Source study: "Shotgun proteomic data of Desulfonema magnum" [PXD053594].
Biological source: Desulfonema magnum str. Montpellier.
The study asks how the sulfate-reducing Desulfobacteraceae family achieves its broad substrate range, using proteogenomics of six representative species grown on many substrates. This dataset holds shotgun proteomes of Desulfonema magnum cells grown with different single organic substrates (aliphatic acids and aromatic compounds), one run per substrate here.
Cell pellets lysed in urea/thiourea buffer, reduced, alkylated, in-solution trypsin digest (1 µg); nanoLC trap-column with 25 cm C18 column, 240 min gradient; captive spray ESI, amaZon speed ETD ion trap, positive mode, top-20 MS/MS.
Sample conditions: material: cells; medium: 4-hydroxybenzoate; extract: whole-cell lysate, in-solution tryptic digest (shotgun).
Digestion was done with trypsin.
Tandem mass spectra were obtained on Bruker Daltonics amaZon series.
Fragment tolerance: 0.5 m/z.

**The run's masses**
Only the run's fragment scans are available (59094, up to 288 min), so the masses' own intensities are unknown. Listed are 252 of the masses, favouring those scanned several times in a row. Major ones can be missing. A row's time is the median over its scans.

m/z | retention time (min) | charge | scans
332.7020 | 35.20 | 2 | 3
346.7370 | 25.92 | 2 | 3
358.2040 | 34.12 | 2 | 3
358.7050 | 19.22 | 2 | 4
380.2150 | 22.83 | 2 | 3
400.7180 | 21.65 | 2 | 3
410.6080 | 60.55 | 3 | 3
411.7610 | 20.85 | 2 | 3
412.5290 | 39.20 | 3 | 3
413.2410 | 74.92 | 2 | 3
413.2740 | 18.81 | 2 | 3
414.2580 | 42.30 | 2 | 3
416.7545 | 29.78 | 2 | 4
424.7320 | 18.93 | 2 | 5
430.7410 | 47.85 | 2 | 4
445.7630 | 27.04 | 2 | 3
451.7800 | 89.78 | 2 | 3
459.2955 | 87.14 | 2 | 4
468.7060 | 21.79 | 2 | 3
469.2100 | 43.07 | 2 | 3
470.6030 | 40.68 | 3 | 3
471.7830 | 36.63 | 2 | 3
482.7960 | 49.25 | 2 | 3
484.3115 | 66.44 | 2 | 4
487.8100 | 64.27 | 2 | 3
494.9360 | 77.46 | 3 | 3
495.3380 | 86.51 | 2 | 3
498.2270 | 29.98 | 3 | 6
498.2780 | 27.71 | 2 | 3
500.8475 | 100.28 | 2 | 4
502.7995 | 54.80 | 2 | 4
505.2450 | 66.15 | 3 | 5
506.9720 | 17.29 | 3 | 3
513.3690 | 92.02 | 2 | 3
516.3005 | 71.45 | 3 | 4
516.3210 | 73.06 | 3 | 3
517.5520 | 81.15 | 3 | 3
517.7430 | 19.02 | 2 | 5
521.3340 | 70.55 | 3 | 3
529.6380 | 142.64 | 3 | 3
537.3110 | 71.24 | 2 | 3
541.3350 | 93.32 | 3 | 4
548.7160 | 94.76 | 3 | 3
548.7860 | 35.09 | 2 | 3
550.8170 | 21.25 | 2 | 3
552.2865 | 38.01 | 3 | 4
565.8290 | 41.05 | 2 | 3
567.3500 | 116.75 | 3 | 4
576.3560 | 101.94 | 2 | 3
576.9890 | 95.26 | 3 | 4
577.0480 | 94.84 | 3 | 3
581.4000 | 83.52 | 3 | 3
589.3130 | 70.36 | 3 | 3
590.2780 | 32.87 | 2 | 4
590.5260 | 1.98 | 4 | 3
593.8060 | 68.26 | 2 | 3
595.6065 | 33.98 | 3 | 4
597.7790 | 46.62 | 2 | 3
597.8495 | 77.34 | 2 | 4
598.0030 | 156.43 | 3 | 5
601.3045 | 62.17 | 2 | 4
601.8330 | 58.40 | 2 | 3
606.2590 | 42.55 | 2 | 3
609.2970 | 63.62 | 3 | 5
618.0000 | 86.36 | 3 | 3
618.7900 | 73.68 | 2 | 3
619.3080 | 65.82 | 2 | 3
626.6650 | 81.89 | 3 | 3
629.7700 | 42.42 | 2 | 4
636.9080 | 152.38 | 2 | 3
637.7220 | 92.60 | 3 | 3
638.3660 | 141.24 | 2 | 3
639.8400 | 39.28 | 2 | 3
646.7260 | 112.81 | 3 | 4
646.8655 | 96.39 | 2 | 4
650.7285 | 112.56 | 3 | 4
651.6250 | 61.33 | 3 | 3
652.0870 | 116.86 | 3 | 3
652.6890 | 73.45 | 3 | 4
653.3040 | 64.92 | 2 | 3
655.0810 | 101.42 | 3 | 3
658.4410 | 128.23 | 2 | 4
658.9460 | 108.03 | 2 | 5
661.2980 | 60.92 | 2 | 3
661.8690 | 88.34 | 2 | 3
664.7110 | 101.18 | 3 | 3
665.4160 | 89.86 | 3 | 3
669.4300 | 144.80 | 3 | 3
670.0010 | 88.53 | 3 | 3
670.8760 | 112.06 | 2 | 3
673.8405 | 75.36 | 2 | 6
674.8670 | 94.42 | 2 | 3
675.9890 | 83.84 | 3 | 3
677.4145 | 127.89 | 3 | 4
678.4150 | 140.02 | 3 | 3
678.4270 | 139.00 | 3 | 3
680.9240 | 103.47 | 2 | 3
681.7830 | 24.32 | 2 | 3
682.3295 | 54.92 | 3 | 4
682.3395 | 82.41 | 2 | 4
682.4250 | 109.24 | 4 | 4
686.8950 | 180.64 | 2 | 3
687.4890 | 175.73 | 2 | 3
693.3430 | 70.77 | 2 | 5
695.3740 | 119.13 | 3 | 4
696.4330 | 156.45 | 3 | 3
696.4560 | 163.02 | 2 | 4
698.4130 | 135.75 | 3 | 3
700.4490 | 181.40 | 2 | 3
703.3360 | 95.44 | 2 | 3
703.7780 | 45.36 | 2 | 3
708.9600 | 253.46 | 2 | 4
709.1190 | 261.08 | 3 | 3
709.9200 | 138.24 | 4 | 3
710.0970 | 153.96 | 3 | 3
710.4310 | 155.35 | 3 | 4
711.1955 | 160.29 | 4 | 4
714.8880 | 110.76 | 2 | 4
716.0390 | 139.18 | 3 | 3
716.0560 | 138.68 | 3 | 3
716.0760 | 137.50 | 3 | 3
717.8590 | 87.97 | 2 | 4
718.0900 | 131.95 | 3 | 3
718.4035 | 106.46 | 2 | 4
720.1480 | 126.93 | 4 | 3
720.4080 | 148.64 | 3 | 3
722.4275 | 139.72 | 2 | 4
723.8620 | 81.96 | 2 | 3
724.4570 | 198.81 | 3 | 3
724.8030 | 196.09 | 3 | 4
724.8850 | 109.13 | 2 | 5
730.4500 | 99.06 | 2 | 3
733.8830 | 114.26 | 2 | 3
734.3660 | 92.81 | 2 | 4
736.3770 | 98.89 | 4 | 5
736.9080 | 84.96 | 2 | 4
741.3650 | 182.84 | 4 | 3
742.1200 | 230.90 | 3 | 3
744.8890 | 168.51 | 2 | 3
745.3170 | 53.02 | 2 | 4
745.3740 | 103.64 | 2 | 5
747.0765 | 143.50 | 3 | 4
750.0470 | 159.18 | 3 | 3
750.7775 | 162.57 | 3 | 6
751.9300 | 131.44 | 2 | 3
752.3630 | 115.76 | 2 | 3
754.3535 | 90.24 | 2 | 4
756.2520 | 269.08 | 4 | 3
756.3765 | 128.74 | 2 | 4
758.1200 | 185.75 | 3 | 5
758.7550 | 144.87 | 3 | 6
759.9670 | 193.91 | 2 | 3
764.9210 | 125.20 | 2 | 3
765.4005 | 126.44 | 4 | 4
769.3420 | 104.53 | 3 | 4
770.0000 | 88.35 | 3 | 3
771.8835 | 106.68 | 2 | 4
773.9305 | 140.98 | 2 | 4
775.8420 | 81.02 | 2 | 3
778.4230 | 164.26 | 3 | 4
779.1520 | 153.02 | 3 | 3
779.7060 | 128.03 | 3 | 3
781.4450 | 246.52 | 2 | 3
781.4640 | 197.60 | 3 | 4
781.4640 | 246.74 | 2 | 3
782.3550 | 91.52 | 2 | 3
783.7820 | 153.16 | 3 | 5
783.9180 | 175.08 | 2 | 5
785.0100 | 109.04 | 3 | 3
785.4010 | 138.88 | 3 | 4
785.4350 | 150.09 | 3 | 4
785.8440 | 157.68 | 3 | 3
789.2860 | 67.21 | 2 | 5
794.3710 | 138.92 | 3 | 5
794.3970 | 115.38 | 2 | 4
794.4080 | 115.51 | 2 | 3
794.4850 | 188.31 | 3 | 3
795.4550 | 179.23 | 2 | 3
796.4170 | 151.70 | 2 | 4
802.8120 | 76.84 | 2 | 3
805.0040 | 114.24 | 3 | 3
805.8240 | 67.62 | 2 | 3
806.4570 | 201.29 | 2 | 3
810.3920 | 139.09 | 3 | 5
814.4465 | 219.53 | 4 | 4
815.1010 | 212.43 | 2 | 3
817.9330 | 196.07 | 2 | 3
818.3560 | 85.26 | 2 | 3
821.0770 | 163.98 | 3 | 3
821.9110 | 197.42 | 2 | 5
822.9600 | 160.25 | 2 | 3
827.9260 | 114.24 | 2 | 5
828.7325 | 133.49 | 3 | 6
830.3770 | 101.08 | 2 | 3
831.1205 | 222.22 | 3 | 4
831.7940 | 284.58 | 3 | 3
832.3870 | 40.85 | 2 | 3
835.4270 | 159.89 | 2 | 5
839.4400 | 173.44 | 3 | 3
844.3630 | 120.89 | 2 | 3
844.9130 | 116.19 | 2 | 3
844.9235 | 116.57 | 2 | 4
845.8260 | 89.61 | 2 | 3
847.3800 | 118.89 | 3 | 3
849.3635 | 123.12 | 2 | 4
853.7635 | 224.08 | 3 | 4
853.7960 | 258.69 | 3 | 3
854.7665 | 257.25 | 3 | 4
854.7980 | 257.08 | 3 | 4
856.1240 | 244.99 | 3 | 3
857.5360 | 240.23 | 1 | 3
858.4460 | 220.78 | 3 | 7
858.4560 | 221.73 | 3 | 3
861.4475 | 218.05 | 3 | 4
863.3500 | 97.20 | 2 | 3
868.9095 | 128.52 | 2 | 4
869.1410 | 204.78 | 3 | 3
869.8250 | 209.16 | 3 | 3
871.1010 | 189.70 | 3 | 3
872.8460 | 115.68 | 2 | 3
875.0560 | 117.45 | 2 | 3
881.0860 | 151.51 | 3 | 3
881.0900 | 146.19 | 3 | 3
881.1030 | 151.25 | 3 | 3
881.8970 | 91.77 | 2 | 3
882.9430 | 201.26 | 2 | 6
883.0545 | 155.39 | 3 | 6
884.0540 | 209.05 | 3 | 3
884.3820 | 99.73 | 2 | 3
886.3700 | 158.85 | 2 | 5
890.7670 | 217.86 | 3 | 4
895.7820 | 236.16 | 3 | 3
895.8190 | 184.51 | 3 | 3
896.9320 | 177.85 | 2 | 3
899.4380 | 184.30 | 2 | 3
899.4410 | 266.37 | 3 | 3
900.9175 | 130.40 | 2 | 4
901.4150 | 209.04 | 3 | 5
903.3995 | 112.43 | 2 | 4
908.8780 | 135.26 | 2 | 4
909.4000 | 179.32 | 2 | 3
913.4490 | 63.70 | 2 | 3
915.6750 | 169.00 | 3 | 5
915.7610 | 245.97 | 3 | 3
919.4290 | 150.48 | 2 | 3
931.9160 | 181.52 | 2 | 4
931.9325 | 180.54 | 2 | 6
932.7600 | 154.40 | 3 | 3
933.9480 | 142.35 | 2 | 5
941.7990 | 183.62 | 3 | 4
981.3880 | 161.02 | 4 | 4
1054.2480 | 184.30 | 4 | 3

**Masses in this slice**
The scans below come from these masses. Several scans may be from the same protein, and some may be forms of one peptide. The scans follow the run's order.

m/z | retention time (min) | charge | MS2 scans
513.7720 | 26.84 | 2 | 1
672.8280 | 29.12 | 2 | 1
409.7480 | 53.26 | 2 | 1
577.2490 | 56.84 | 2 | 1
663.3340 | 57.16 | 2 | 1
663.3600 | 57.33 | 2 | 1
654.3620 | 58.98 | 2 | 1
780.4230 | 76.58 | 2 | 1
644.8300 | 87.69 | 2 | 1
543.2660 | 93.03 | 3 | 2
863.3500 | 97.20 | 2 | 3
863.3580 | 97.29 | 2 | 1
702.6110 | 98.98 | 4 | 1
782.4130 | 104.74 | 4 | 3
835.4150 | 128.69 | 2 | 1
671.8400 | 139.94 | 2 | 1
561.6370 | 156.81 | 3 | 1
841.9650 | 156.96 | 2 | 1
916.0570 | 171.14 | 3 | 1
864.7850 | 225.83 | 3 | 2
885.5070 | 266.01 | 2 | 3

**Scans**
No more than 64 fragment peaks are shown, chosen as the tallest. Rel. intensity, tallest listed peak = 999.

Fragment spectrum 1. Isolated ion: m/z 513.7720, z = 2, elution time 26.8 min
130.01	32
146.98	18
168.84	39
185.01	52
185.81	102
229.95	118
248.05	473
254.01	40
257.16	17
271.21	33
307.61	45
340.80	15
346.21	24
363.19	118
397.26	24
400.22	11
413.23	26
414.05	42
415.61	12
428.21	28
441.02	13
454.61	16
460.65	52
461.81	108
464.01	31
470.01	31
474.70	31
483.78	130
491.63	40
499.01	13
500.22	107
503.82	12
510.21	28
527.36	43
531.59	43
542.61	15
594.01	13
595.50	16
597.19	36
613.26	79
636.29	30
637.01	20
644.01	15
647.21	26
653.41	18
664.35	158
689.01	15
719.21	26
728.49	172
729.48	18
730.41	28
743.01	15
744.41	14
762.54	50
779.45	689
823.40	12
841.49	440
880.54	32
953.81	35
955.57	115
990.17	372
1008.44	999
Putative IDs:
* ANLDIHDTK (0.99)
Ions assigned: 130.01 (y1-NH3); 185.81 (b2); 248.05 (y2); 271.21 (a3); 346.21 (y3-NH3); 363.19 (y3); 397.26 (b4-NH3); 414.05 (b4); 500.22 (y4); 510.21 (b5-NH3); 527.36 (b5); 613.26 (y5); 636.29 (a6); 647.21 (b6-NH3); 664.35 (b6); 728.49 (y6); 729.48 (y6 isotope); 762.54 (b7-NH3); 779.45 (b7); 841.49 (y7); 880.54 (b8); 955.57 (y8)

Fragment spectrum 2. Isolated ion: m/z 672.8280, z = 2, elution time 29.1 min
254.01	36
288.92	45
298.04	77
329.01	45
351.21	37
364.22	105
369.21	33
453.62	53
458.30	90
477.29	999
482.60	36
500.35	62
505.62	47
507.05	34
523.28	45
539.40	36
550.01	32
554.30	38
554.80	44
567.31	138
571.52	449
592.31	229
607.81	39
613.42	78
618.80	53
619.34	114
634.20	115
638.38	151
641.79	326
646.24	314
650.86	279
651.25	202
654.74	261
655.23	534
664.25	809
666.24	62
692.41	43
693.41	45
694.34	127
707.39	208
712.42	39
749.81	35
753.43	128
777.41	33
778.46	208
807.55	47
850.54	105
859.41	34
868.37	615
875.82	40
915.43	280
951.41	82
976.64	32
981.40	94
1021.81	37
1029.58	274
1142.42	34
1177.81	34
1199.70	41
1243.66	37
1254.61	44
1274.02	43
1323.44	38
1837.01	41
Putative IDs:
* TTINHADDLGC[Carbamidomethyl]K (0.99)
Ions assigned: 364.22 (y3); 458.30 (y8 2+); 477.29 (y4); 539.40 (a5); 567.31 (b5); 571.52 (y10 2+); 592.31 (y5); 613.42 (y11-H2O 2+); 638.38 (b6); 664.25 (p-H2O 2+); 707.39 (y6); 753.43 (b7); 778.46 (y7); 850.54 (b8-H2O); 868.37 (b8); 915.43 (y8); 981.40 (b9); 1029.58 (y9); 1142.42 (y10); 1243.66 (y11)

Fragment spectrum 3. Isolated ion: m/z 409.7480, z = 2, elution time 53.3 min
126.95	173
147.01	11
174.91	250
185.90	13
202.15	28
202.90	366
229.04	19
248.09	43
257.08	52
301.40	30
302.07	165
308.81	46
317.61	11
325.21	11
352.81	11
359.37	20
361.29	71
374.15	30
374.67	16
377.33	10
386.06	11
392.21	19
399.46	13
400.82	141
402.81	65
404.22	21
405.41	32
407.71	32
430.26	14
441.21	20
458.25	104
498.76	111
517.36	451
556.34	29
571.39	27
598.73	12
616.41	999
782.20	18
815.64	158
Putative IDs:
* AMVGVLTK (0.99)
Ions assigned: 174.91 (a2); 202.90 (b2); 248.09 (y2); 302.07 (b3); 308.81 (y6 2+); 361.29 (y3); 374.15 (y7 2+); 400.82 (p-H2O 2+); 441.21 (b5-NH3); 458.25 (b5); 517.36 (y5); 571.39 (b6); 616.41 (y6)

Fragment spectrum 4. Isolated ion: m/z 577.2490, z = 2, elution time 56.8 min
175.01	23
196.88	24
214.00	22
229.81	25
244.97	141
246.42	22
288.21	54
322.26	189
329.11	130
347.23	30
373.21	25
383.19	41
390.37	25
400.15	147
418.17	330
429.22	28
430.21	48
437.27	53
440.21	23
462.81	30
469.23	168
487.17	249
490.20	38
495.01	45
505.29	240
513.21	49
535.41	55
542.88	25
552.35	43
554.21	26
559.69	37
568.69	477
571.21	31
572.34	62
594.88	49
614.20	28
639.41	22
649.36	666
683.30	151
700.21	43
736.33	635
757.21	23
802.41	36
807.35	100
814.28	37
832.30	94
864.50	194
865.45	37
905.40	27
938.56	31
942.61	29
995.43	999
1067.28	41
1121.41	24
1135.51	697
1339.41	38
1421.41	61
Putative IDs:
* SAMGASPDDFR (0.99)
Ions assigned: 175.01 (y1); 322.26 (y2); 329.11 (b4-H2O); 347.23 (b4); 400.15 (b5-H2O); 418.17 (b5); 437.27 (y3); 487.17 (b6-H2O); 505.29 (b6); 552.35 (y4); 568.69 (p-H2O 2+); 649.36 (y5); 736.33 (y6); 807.35 (y7); 814.28 (b9-H2O); 832.30 (b9); 864.50 (y8); 865.45 (y8 isotope); 995.43 (y9)

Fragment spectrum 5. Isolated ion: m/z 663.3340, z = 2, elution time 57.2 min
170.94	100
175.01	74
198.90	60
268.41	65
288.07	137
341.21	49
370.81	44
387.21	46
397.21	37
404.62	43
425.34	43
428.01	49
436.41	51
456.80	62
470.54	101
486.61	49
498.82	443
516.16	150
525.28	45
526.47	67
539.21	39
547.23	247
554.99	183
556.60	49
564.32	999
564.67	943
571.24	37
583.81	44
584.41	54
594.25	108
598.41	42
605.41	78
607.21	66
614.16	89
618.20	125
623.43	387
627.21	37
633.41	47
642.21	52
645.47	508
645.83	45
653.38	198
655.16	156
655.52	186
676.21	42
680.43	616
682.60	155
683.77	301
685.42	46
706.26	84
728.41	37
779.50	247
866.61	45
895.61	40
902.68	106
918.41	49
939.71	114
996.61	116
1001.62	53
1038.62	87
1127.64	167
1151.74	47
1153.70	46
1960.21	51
Putative IDs:
* VVMGC[Carbamidomethyl]VGPTHLR (0.99)
Ions assigned: 175.01 (y1); 288.07 (y2); 387.21 (b4); 425.34 (y3); 470.54 (y8 2+); 498.82 (y9 2+); 526.47 (y4); 547.23 (b5); 564.32 (y10 2+); 605.41 (y5-H2O); 614.16 (y11 2+); 623.43 (y5); 680.43 (y6); 685.42 (b7-H2O); 779.50 (y7); 939.71 (y8); 996.61 (y9); 1038.62 (b10); 1127.64 (y10); 1151.74 (b11)

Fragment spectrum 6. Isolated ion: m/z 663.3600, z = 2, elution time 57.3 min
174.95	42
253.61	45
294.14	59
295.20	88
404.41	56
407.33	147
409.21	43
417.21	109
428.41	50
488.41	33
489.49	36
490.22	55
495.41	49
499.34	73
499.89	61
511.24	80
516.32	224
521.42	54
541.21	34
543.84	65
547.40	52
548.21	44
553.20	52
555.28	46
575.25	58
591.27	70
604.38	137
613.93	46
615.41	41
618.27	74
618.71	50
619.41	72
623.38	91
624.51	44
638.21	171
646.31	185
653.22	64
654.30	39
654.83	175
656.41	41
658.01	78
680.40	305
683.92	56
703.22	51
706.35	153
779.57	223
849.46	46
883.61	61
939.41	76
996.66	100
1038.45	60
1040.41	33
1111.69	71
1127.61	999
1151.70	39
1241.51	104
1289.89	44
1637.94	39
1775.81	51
The same precursor as scan 5 and at about the same time. Recurring here: that scan's y1, y5, y6, y7, y8, y9, y10 and y11 2+.
Putative IDs:
* VVMGC[Carbamidomethyl]VGPTHLR (0.99)
Ions assigned: 174.95 (y1); 407.33 (y3-H2O); 547.40 (b5); 613.93 (y11 2+); 618.27 (a6); 623.38 (y5); 624.51 (y5 isotope); 646.31 (b6); 680.40 (y6); 703.22 (b7); 779.57 (y7); 883.61 (b9-H2O); 939.41 (y8); 996.66 (y9); 1038.45 (b10); 1127.61 (y10); 1151.70 (b11)

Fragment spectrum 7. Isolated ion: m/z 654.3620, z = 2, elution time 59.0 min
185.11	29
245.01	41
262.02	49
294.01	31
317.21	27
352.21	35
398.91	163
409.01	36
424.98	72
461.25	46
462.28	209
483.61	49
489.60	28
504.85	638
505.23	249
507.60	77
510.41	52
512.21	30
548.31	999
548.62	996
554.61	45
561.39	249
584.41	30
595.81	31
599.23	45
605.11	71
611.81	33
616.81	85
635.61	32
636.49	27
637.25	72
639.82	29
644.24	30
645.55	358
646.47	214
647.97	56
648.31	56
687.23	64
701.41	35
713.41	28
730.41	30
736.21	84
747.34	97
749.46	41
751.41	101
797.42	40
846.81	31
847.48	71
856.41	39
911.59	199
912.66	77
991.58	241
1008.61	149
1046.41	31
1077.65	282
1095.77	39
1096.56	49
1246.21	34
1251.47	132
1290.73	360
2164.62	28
Putative IDs:
* VISPNHVVSLSR (0.99)
Ions assigned: 185.11 (a2); 462.28 (y4); 504.85 (y9 2+); 548.31 (y10 2+); 561.39 (y5); 605.11 (y11 2+); 645.55 (p-H2O 2+); 648.31 (b6); 730.41 (b7-NH3); 747.34 (b7); 797.42 (y7); 911.59 (y8); 912.66 (y8 isotope); 991.58 (y9-NH3); 1008.61 (y9); 1077.65 (y10-H2O); 1095.77 (y10)

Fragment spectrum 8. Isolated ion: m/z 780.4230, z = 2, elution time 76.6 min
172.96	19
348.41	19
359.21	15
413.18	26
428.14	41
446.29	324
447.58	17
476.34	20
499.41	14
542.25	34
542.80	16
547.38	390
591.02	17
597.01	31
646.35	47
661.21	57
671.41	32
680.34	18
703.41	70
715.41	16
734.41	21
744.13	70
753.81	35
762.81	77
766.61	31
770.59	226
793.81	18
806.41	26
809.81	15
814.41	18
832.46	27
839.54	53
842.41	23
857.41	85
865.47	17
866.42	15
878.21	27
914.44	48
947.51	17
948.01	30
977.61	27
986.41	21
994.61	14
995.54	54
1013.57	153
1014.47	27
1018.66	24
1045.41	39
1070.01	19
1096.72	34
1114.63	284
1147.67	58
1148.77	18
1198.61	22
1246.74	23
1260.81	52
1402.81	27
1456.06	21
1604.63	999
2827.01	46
Putative IDs:
* TVLVEADEGVTPTTK (0.99)
Ions assigned: 413.18 (b4); 428.14 (y4-H2O); 446.29 (y4); 542.25 (b5); 547.38 (y5); 646.35 (y6); 671.41 (y13-H2O 2+); 703.41 (y7); 814.41 (y8-H2O); 832.46 (y8); 839.54 (b8-H2O); 857.41 (b8); 914.44 (b9); 947.51 (y9); 995.54 (b10-H2O); 1013.57 (b10); 1014.47 (b10 isotope); 1018.66 (y10); 1096.72 (b11-H2O); 1114.63 (b11); 1147.67 (y11); 1148.77 (y11 isotope); 1246.74 (y12)

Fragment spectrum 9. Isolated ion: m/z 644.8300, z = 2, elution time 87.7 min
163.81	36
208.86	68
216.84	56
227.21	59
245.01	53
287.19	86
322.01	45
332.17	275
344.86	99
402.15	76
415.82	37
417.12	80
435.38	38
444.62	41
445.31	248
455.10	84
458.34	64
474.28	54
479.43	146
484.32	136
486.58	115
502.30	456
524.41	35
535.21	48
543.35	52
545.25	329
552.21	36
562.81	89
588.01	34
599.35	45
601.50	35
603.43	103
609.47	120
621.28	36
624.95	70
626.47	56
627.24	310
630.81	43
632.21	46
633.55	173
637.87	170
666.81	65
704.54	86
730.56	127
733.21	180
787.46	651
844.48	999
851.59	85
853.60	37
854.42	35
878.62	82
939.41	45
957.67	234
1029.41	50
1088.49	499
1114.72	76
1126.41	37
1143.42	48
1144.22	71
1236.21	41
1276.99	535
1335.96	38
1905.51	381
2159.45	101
Putative IDs:
* TVMIGPSTPMVR (0.99)
Ions assigned: 332.17 (b3); 445.31 (b4); 474.28 (a5); 479.43 (y9 2+); 484.32 (b5-H2O or y4-H2O); 502.30 (y4 or b5); 545.25 (y10 2+); 599.35 (b6); 603.43 (y5); 787.46 (y7); 844.48 (y8); 939.41 (y9-H2O); 957.67 (y9); 1088.49 (y10); 1114.72 (b11)

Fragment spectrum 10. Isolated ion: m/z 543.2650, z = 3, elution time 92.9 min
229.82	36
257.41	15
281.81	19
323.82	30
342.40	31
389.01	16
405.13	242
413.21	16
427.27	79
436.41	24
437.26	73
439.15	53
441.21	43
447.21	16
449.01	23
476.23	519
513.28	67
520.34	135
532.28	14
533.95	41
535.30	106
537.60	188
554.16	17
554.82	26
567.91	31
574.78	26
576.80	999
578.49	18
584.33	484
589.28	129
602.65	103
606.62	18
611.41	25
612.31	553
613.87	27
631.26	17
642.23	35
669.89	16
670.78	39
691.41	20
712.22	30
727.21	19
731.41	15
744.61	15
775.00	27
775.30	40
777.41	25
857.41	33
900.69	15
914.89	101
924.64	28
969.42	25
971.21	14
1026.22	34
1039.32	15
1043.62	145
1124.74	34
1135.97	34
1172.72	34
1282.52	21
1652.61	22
Putative IDs:
* RYEQYLDALADDR (0.99)
Ions assigned: 405.13 (y3); 427.27 (b6 2+); 476.23 (y4); 520.34 (b8 2+); 537.60 (p-H2O 3+); 567.91 (b9-H2O 2+); 576.80 (b9 2+); 589.28 (y5); 612.31 (b10 2+); 642.23 (y6-H2O); 775.30 (y7)

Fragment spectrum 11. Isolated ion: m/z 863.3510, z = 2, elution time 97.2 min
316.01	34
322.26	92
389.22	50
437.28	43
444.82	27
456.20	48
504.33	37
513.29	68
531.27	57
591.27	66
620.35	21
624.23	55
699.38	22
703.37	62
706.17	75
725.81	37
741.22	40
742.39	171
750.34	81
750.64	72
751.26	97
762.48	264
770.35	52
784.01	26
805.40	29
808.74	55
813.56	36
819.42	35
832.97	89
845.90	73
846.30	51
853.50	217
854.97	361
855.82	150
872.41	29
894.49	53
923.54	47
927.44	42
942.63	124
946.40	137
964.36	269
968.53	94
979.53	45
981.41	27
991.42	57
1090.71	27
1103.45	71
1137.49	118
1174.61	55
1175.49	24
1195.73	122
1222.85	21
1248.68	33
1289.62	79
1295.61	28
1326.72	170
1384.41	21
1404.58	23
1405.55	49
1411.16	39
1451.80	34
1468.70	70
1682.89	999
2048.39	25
Putative IDs:
* AGEAAMGDC[Carbamidomethyl]TPIDDFR (0.99)
Ions assigned: 322.26 (y2); 437.28 (y3); 513.29 (b6-H2O); 531.27 (b6); 699.38 (y12 2+); 703.37 (b8); 762.48 (y6); 946.40 (b10-H2O); 964.36 (b10); 1174.61 (b12); 1175.49 (b12 isotope); 1195.73 (y10); 1289.62 (b13); 1326.72 (y11); 1404.58 (b14); 1451.80 (y13-NH3); 1468.70 (y13)

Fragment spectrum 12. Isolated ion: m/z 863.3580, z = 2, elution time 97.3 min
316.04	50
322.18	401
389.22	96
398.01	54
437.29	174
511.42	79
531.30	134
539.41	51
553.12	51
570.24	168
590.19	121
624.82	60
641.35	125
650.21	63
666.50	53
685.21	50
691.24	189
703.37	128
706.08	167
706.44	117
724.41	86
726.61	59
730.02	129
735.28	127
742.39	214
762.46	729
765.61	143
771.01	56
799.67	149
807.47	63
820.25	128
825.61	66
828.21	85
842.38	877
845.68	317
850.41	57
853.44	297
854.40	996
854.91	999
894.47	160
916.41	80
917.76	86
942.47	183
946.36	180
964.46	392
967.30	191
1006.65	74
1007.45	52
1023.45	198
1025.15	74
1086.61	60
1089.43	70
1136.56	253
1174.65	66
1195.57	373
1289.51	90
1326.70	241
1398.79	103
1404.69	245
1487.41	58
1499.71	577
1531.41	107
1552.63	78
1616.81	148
The same precursor as scan 11 and at about the same time. Shared peaks include scan 11's b12, b13, b14, y2, y3, y6, y10 and y11.
Putative IDs:
* AGEAAMGDC[Carbamidomethyl]TPIDDFR (0.99)
Ions assigned: 322.18 (y2); 437.29 (y3); 531.30 (b6); 570.24 (b7-H2O); 685.21 (b8-H2O); 703.37 (b8); 735.28 (y13 2+); 762.46 (y6); 799.67 (y14 2+); 828.21 (y15 2+); 854.40 (p-H2O 2+); 946.36 (b10-H2O); 964.46 (b10); 1006.65 (y8-NH3); 1023.45 (y8); 1174.65 (b12); 1195.57 (y10); 1289.51 (b13); 1326.70 (y11); 1404.69 (b14)

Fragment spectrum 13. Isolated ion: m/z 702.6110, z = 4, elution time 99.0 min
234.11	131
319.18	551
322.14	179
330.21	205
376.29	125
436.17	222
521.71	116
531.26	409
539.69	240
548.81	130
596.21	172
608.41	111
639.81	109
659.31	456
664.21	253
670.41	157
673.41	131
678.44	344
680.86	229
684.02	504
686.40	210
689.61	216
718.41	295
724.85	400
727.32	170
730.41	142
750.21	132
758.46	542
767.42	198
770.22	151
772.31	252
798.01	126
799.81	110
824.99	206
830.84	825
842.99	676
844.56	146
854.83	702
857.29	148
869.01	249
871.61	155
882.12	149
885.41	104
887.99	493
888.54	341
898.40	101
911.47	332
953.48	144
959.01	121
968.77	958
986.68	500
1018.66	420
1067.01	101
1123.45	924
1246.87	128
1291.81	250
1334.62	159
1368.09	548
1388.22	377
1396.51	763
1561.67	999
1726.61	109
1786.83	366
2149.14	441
Putative IDs:
* RLC[Carbamidomethyl]VNDNNHPNNIFIDVIKPDGDK (0.99)
Ions assigned: 319.18 (y3); 322.14 (b5 2+); 330.21 (y6 2+); 521.71 (b13 3+); 531.26 (y5); 608.41 (y16 3+ or b15 3+); 659.31 (y6); 680.86 (y12 2+); 684.02 (y18 3+); 724.85 (b12 2+); 730.41 (a6); 758.46 (b6); 772.31 (y7); 830.84 (b21 3+); 842.99 (y15 2+); 854.83 (b14 2+); 871.61 (y8); 887.99 (b23 3+); 911.47 (y16 2+ or b15 2+); 968.77 (y17 2+); 986.68 (y9); 1018.66 (b17 2+); 1123.45 (b9); 1246.87 (y11); 1334.62 (b11); 1561.67 (b13); 2149.14 (b18)

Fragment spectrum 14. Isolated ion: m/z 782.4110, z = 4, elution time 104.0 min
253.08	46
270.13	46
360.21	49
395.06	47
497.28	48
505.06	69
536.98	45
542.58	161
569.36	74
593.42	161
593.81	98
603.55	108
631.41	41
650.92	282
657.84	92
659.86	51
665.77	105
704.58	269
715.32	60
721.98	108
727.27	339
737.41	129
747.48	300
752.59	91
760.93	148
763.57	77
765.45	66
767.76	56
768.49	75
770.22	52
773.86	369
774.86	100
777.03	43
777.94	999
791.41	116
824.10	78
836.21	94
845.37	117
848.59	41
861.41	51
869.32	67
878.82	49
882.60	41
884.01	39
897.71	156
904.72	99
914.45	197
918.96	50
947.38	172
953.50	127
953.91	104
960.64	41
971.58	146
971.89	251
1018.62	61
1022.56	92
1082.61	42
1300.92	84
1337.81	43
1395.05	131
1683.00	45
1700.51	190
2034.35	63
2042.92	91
Putative IDs:
* LRPVLPDGVHTFGAQTHPADGNVGITVTTR (0.99)
Ions assigned: 253.08 (b2-NH3); 270.13 (b2); 360.21 (y3-NH3); 542.58 (b10 2+); 650.92 (y13 2+); 657.84 (b12-H2O 2+); 665.77 (b19 3+); 727.27 (y21 3+); 747.48 (y7); 770.22 (y15 2+); 777.94 (p-H2O 4+); 791.41 (b7); 845.37 (b16 2+); 848.59 (b8); 869.32 (y17 2+); 897.71 (y18 2+); 914.45 (b17 2+); 947.38 (b9); 953.50 (b18-H2O 2+ or y28 3+); 960.64 (y9); 971.89 (y19 2+); 1300.92 (y13); 2042.92 (y20)

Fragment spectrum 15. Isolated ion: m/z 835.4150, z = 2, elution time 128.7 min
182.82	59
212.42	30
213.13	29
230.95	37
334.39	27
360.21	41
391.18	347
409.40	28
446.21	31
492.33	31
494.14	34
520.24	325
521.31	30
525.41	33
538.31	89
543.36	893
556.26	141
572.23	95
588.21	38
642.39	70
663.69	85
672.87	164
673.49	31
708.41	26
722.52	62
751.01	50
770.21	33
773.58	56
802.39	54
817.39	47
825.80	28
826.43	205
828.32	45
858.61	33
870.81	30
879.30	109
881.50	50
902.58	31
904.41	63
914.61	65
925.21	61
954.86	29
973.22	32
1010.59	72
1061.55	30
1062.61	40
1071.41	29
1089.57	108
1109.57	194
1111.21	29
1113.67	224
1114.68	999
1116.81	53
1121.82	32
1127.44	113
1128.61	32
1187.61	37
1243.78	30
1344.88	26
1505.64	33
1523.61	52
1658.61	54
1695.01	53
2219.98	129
Putative IDs:
* EPVTEPDEMVPLWK (0.99)
Ions assigned: 446.21 (y3); 525.41 (y4-H2O); 538.31 (b5-H2O); 543.36 (y4); 556.26 (b5); 642.39 (y5); 663.69 (y11-H2O 2+); 672.87 (y11 2+); 722.52 (y12 2+); 773.58 (y6); 826.43 (p-H2O 2+); 879.30 (b8-H2O); 902.58 (y7); 1109.57 (b10-H2O); 1114.68 (y9); 1127.44 (b10); 1128.61 (b10 isotope); 1505.64 (b13-H2O)

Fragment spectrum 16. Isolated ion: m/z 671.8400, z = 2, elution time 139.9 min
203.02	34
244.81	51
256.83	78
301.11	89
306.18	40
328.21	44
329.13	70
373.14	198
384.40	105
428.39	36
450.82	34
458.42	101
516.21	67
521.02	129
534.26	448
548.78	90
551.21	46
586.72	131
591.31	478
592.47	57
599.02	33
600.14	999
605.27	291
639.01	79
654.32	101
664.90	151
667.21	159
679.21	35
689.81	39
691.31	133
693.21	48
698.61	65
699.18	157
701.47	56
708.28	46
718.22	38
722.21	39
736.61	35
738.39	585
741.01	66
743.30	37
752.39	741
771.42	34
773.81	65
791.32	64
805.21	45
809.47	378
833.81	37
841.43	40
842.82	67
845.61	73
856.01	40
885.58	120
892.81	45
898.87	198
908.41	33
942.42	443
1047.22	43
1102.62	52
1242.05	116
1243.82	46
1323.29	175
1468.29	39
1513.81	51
Putative IDs:
* VAMVGFFGPMMR (0.99)
Ions assigned: 306.18 (y2); 373.14 (a4); 458.42 (b5); 516.21 (y4-H2O); 534.26 (y4); 586.72 (y10 2+); 591.31 (y5); 592.47 (y5 isotope); 605.27 (b6); 738.39 (y6); 752.39 (b7); 809.47 (b8); 885.58 (y7); 942.42 (y8)

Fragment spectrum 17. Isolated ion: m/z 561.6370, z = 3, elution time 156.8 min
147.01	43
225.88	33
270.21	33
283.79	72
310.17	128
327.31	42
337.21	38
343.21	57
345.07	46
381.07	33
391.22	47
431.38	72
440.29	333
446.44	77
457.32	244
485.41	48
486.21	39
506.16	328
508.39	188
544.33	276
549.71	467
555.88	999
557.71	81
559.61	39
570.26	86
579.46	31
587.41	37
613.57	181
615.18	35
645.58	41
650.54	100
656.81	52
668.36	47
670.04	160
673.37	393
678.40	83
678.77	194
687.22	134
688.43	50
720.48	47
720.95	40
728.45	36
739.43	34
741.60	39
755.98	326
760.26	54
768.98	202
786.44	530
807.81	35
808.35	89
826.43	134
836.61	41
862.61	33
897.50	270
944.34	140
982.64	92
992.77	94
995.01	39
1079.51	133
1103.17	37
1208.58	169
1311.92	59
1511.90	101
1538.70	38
Putative IDs:
* ATATPLIASAIESFYK (0.99)
Ions assigned: 147.01 (y1); 310.17 (y2); 337.21 (y5 2+); 345.07 (b4); 440.29 (b10-H2O 2+); 457.32 (y3); 506.16 (b11 2+); 508.39 (y9 2+); 544.33 (y4); 555.88 (p-H2O 3+); 570.26 (b12 2+); 668.36 (b7); 670.04 (y12 2+); 673.37 (y5); 678.40 (b14-H2O 2+); 687.22 (b14 2+); 720.48 (y13 2+); 739.43 (b8); 755.98 (y14 2+); 768.98 (b15 2+); 786.44 (y6); 826.43 (b9); 897.50 (b10); 944.34 (y8); 982.64 (a11); 1208.58 (b13-H2O)

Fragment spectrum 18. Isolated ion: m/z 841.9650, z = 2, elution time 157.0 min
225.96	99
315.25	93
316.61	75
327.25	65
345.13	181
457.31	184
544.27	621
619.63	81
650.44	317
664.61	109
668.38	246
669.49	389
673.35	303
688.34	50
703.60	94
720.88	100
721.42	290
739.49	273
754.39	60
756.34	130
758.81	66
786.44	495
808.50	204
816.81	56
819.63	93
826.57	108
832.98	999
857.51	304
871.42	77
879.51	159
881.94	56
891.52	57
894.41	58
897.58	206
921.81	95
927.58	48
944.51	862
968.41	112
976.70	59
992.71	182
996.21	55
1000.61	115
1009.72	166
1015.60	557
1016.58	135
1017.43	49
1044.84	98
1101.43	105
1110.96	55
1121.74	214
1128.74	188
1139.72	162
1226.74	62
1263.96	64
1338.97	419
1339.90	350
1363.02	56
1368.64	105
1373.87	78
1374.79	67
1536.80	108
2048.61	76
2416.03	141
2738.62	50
The same neutral mass as scan 17, in a different charge state and at about the same time. Shared peaks include that scan's b10, y3, y4, y5, y6, y8, y13 2+ and y14 2+.
Putative IDs:
* ATATPLIASAIESFYK (0.99)
Ions assigned: 327.25 (b4-H2O); 345.13 (b4); 457.31 (y3); 544.27 (y4); 650.44 (b7-H2O); 668.38 (b7); 673.35 (y5); 720.88 (y13 2+); 721.42 (b8-H2O); 739.49 (b8); 756.34 (y14 2+); 786.44 (y6); 808.50 (b9-H2O); 826.57 (b9); 832.98 (p-H2O 2+); 857.51 (y7); 879.51 (b10-H2O); 897.58 (b10); 927.58 (y8-NH3); 944.51 (y8); 992.71 (b11-H2O); 1015.60 (y9); 1016.58 (y9 isotope); 1121.74 (b12-H2O); 1128.74 (y10); 1139.72 (b12); 1226.74 (b13); 1338.97 (y12); 1339.90 (y12 isotope); 1373.87 (b14); 1374.79 (b14 isotope); 1536.80 (b15)

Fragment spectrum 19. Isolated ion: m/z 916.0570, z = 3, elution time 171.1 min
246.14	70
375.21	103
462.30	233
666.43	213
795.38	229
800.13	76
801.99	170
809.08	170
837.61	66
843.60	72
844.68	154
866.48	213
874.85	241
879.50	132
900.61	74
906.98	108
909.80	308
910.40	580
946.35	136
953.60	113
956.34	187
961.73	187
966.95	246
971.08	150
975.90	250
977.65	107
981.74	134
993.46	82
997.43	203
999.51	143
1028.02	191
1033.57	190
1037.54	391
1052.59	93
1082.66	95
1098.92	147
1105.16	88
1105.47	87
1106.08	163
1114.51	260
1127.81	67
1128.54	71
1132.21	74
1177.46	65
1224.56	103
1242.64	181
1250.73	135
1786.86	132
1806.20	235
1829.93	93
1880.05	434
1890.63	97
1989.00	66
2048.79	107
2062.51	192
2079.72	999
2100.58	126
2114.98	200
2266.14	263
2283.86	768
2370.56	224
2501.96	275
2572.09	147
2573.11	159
Putative IDs:
* FDFHEPATIAEAC[Carbamidomethyl]QMMAEFGSEAR picked at isotope +1 (0.90)
Ions assigned: 246.14 (y2); 375.21 (y3); 462.30 (y4); 666.43 (y6); 795.38 (y7); 809.08 (y14 2+); 844.68 (y15 2+); 866.48 (y8); 874.85 (b15 2+); 900.61 (y16 2+); 909.80 (p-H2O 3+); 966.95 (b17-H2O 2+); 975.90 (b17 2+); 997.43 (y9); 1105.16 (b19-H2O 2+); 1128.54 (y10); 1250.73 (b22 2+); 1880.05 (b16); 2079.72 (b18); 2283.86 (b20)

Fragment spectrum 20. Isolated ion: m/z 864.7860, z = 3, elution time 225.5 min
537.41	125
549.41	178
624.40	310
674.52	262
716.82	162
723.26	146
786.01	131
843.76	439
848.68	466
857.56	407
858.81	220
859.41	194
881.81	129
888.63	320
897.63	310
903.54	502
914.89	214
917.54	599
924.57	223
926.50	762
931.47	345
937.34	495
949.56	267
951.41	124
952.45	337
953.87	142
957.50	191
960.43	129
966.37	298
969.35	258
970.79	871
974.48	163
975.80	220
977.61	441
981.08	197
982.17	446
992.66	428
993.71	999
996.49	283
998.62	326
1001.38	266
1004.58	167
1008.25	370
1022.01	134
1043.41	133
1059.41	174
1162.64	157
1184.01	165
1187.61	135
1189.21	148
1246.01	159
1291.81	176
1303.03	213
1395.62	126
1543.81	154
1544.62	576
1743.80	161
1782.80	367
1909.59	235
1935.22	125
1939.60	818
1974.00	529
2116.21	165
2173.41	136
Putative IDs:
* TGFNPQSFAVIGAGPVGC[Carbamidomethyl]IVAAFLAK (0.90)
Ions assigned: 549.41 (y5); 674.52 (b14 2+); 723.26 (b15 2+); 857.56 (y18 2+); 931.47 (y19 2+); 937.34 (b19 2+); 974.48 (y20 2+ or y9-H2O); 992.66 (y9); 1162.64 (b11); 1246.01 (y25 2+ or y12); 1543.81 (b16 or y16); 2173.41 (y22)

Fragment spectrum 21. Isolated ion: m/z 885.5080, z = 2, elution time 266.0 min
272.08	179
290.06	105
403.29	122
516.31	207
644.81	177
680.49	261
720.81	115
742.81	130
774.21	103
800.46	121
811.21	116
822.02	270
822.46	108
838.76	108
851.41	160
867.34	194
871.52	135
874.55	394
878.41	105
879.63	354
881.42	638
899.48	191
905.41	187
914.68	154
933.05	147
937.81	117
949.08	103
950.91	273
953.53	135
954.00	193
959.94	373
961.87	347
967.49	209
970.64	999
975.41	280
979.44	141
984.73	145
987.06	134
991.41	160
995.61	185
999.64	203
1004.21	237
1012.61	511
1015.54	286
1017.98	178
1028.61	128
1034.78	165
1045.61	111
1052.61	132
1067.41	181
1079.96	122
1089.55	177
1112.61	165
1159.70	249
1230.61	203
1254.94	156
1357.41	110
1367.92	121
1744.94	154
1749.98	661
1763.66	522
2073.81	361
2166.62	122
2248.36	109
Putative IDs:
* AANMALDIVIEIILDR (0.90)
Ions assigned: 272.08 (y2-H2O); 290.06 (y2); 403.29 (y3); 516.31 (y4); 800.46 (b8); 871.52 (y7); 881.42 (b9-H2O); 899.48 (b9); 953.53 (y8-NH3); 970.64 (y8); 995.61 (b10-NH3); 1012.61 (b10); 1254.94 (b12); 1367.92 (b13)

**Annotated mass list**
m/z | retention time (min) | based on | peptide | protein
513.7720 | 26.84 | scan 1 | ANLDIHDTK | Acetyl-CoA acetyltransferase (A0A975GRY0)
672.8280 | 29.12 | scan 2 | TTINHADDLGC[Carbamidomethyl]K | 4Fe-4S dicluster domain-containing protein (A0A975GNC4)
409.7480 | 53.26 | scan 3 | AMVGVLTK | hcrB
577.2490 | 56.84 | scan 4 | SAMGASPDDFR | 4Fe-4S dicluster domain-containing protein (A0A975GNC4)
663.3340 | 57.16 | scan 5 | VVMGC[Carbamidomethyl]VGPTHLR | hcrB
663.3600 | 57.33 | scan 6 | VVMGC[Carbamidomethyl]VGPTHLR | hcrB
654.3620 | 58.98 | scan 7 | VISPNHVVSLSR | hcrB
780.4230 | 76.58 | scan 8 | TVLVEADEGVTPTTK | Acetyl-CoA acetyltransferase (A0A975GRY0)
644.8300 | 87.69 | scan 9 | TVMIGPSTPMVR | Heavy-metal chelation domain-containing protein, DUF4213 domain-containing (A0A975BTA3)
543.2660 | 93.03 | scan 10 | RYEQYLDALADDR | Acetyl-CoA acetyltransferase (A0A975GRY0)
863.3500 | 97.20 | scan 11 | AGEAAMGDC[Carbamidomethyl]TPIDDFR | hcrB
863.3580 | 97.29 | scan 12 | AGEAAMGDC[Carbamidomethyl]TPIDDFR | hcrB
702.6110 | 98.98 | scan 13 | RLC[Carbamidomethyl]VNDNNHPNNIFIDVIKPDGDK | adk
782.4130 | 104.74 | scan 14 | LRPVLPDGVHTFGAQTHPADGNVGITVTTR | Acetyl-CoA acetyltransferase (A0A975GRY0)
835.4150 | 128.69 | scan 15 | EPVTEPDEMVPLWK | 4Fe-4S dicluster domain-containing protein (A0A975GNC4)
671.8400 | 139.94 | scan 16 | VAMVGFFGPMMR | Heavy-metal chelation domain-containing protein, DUF4213 domain-containing (A0A975BTA3)
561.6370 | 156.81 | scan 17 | ATATPLIASAIESFYK | 2-dehydropantoate 2-reductase (A0A975BJS9)
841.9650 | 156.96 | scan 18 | ATATPLIASAIESFYK | 2-dehydropantoate 2-reductase (A0A975BJS9)
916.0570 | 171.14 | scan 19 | FDFHEPATIAEAC[Carbamidomethyl]QMMAEFGSEAR picked at isotope +1 | hcrB
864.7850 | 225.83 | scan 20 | TGFNPQSFAVIGAGPVGC[Carbamidomethyl]IVAAFLAK | 2-dehydropantoate 2-reductase (A0A975BJS9)
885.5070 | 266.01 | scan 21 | AANMALDIVIEIILDR | adk

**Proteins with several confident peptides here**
- Scans 1, 8, 10 and 14: 4 peptides of Acetyl-CoA acetyltransferase (dnm_074420, A0A975GRY0). These scans cover residues 183-195, 214-228, 234-263 and 307-315 of its 396 residues.
- Scans 2, 4 and 15: 3 peptides of 4Fe-4S dicluster domain-containing protein (dnm_036640, A0A975GNC4). These scans cover residues 127-137, 176-189 and 226-237 of its 243 residues.
- Scans 3, 5, 6, 7, 11, 12 and 19: 5 peptides of 4-hydroxybenzoyl-CoA reductase, beta subunit (hcrB, A0A975BX01). These scans cover residues 6-29, 45-56, 217-228, 249-264 and 272-279 of its 293 residues.
- Scans 9 and 16: 2 peptides of Heavy-metal chelation domain-containing protein, DUF4213 domain-containing (dnm_072870, A0A975BTA3). These scans cover residues 120-131 and 191-202 of its 249 residues.
- Scans 13 and 21: 2 peptides of Adenylate kinase (adk, A0A975BKU8). These scans cover residues 102-117 and 128-151 of its 220 residues.
- Scans 17, 18 and 20: 2 peptides of 2-dehydropantoate 2-reductase (dnm_025910, A0A975BJS9). These scans cover residues 5-30 and 89-104 of its 315 residues.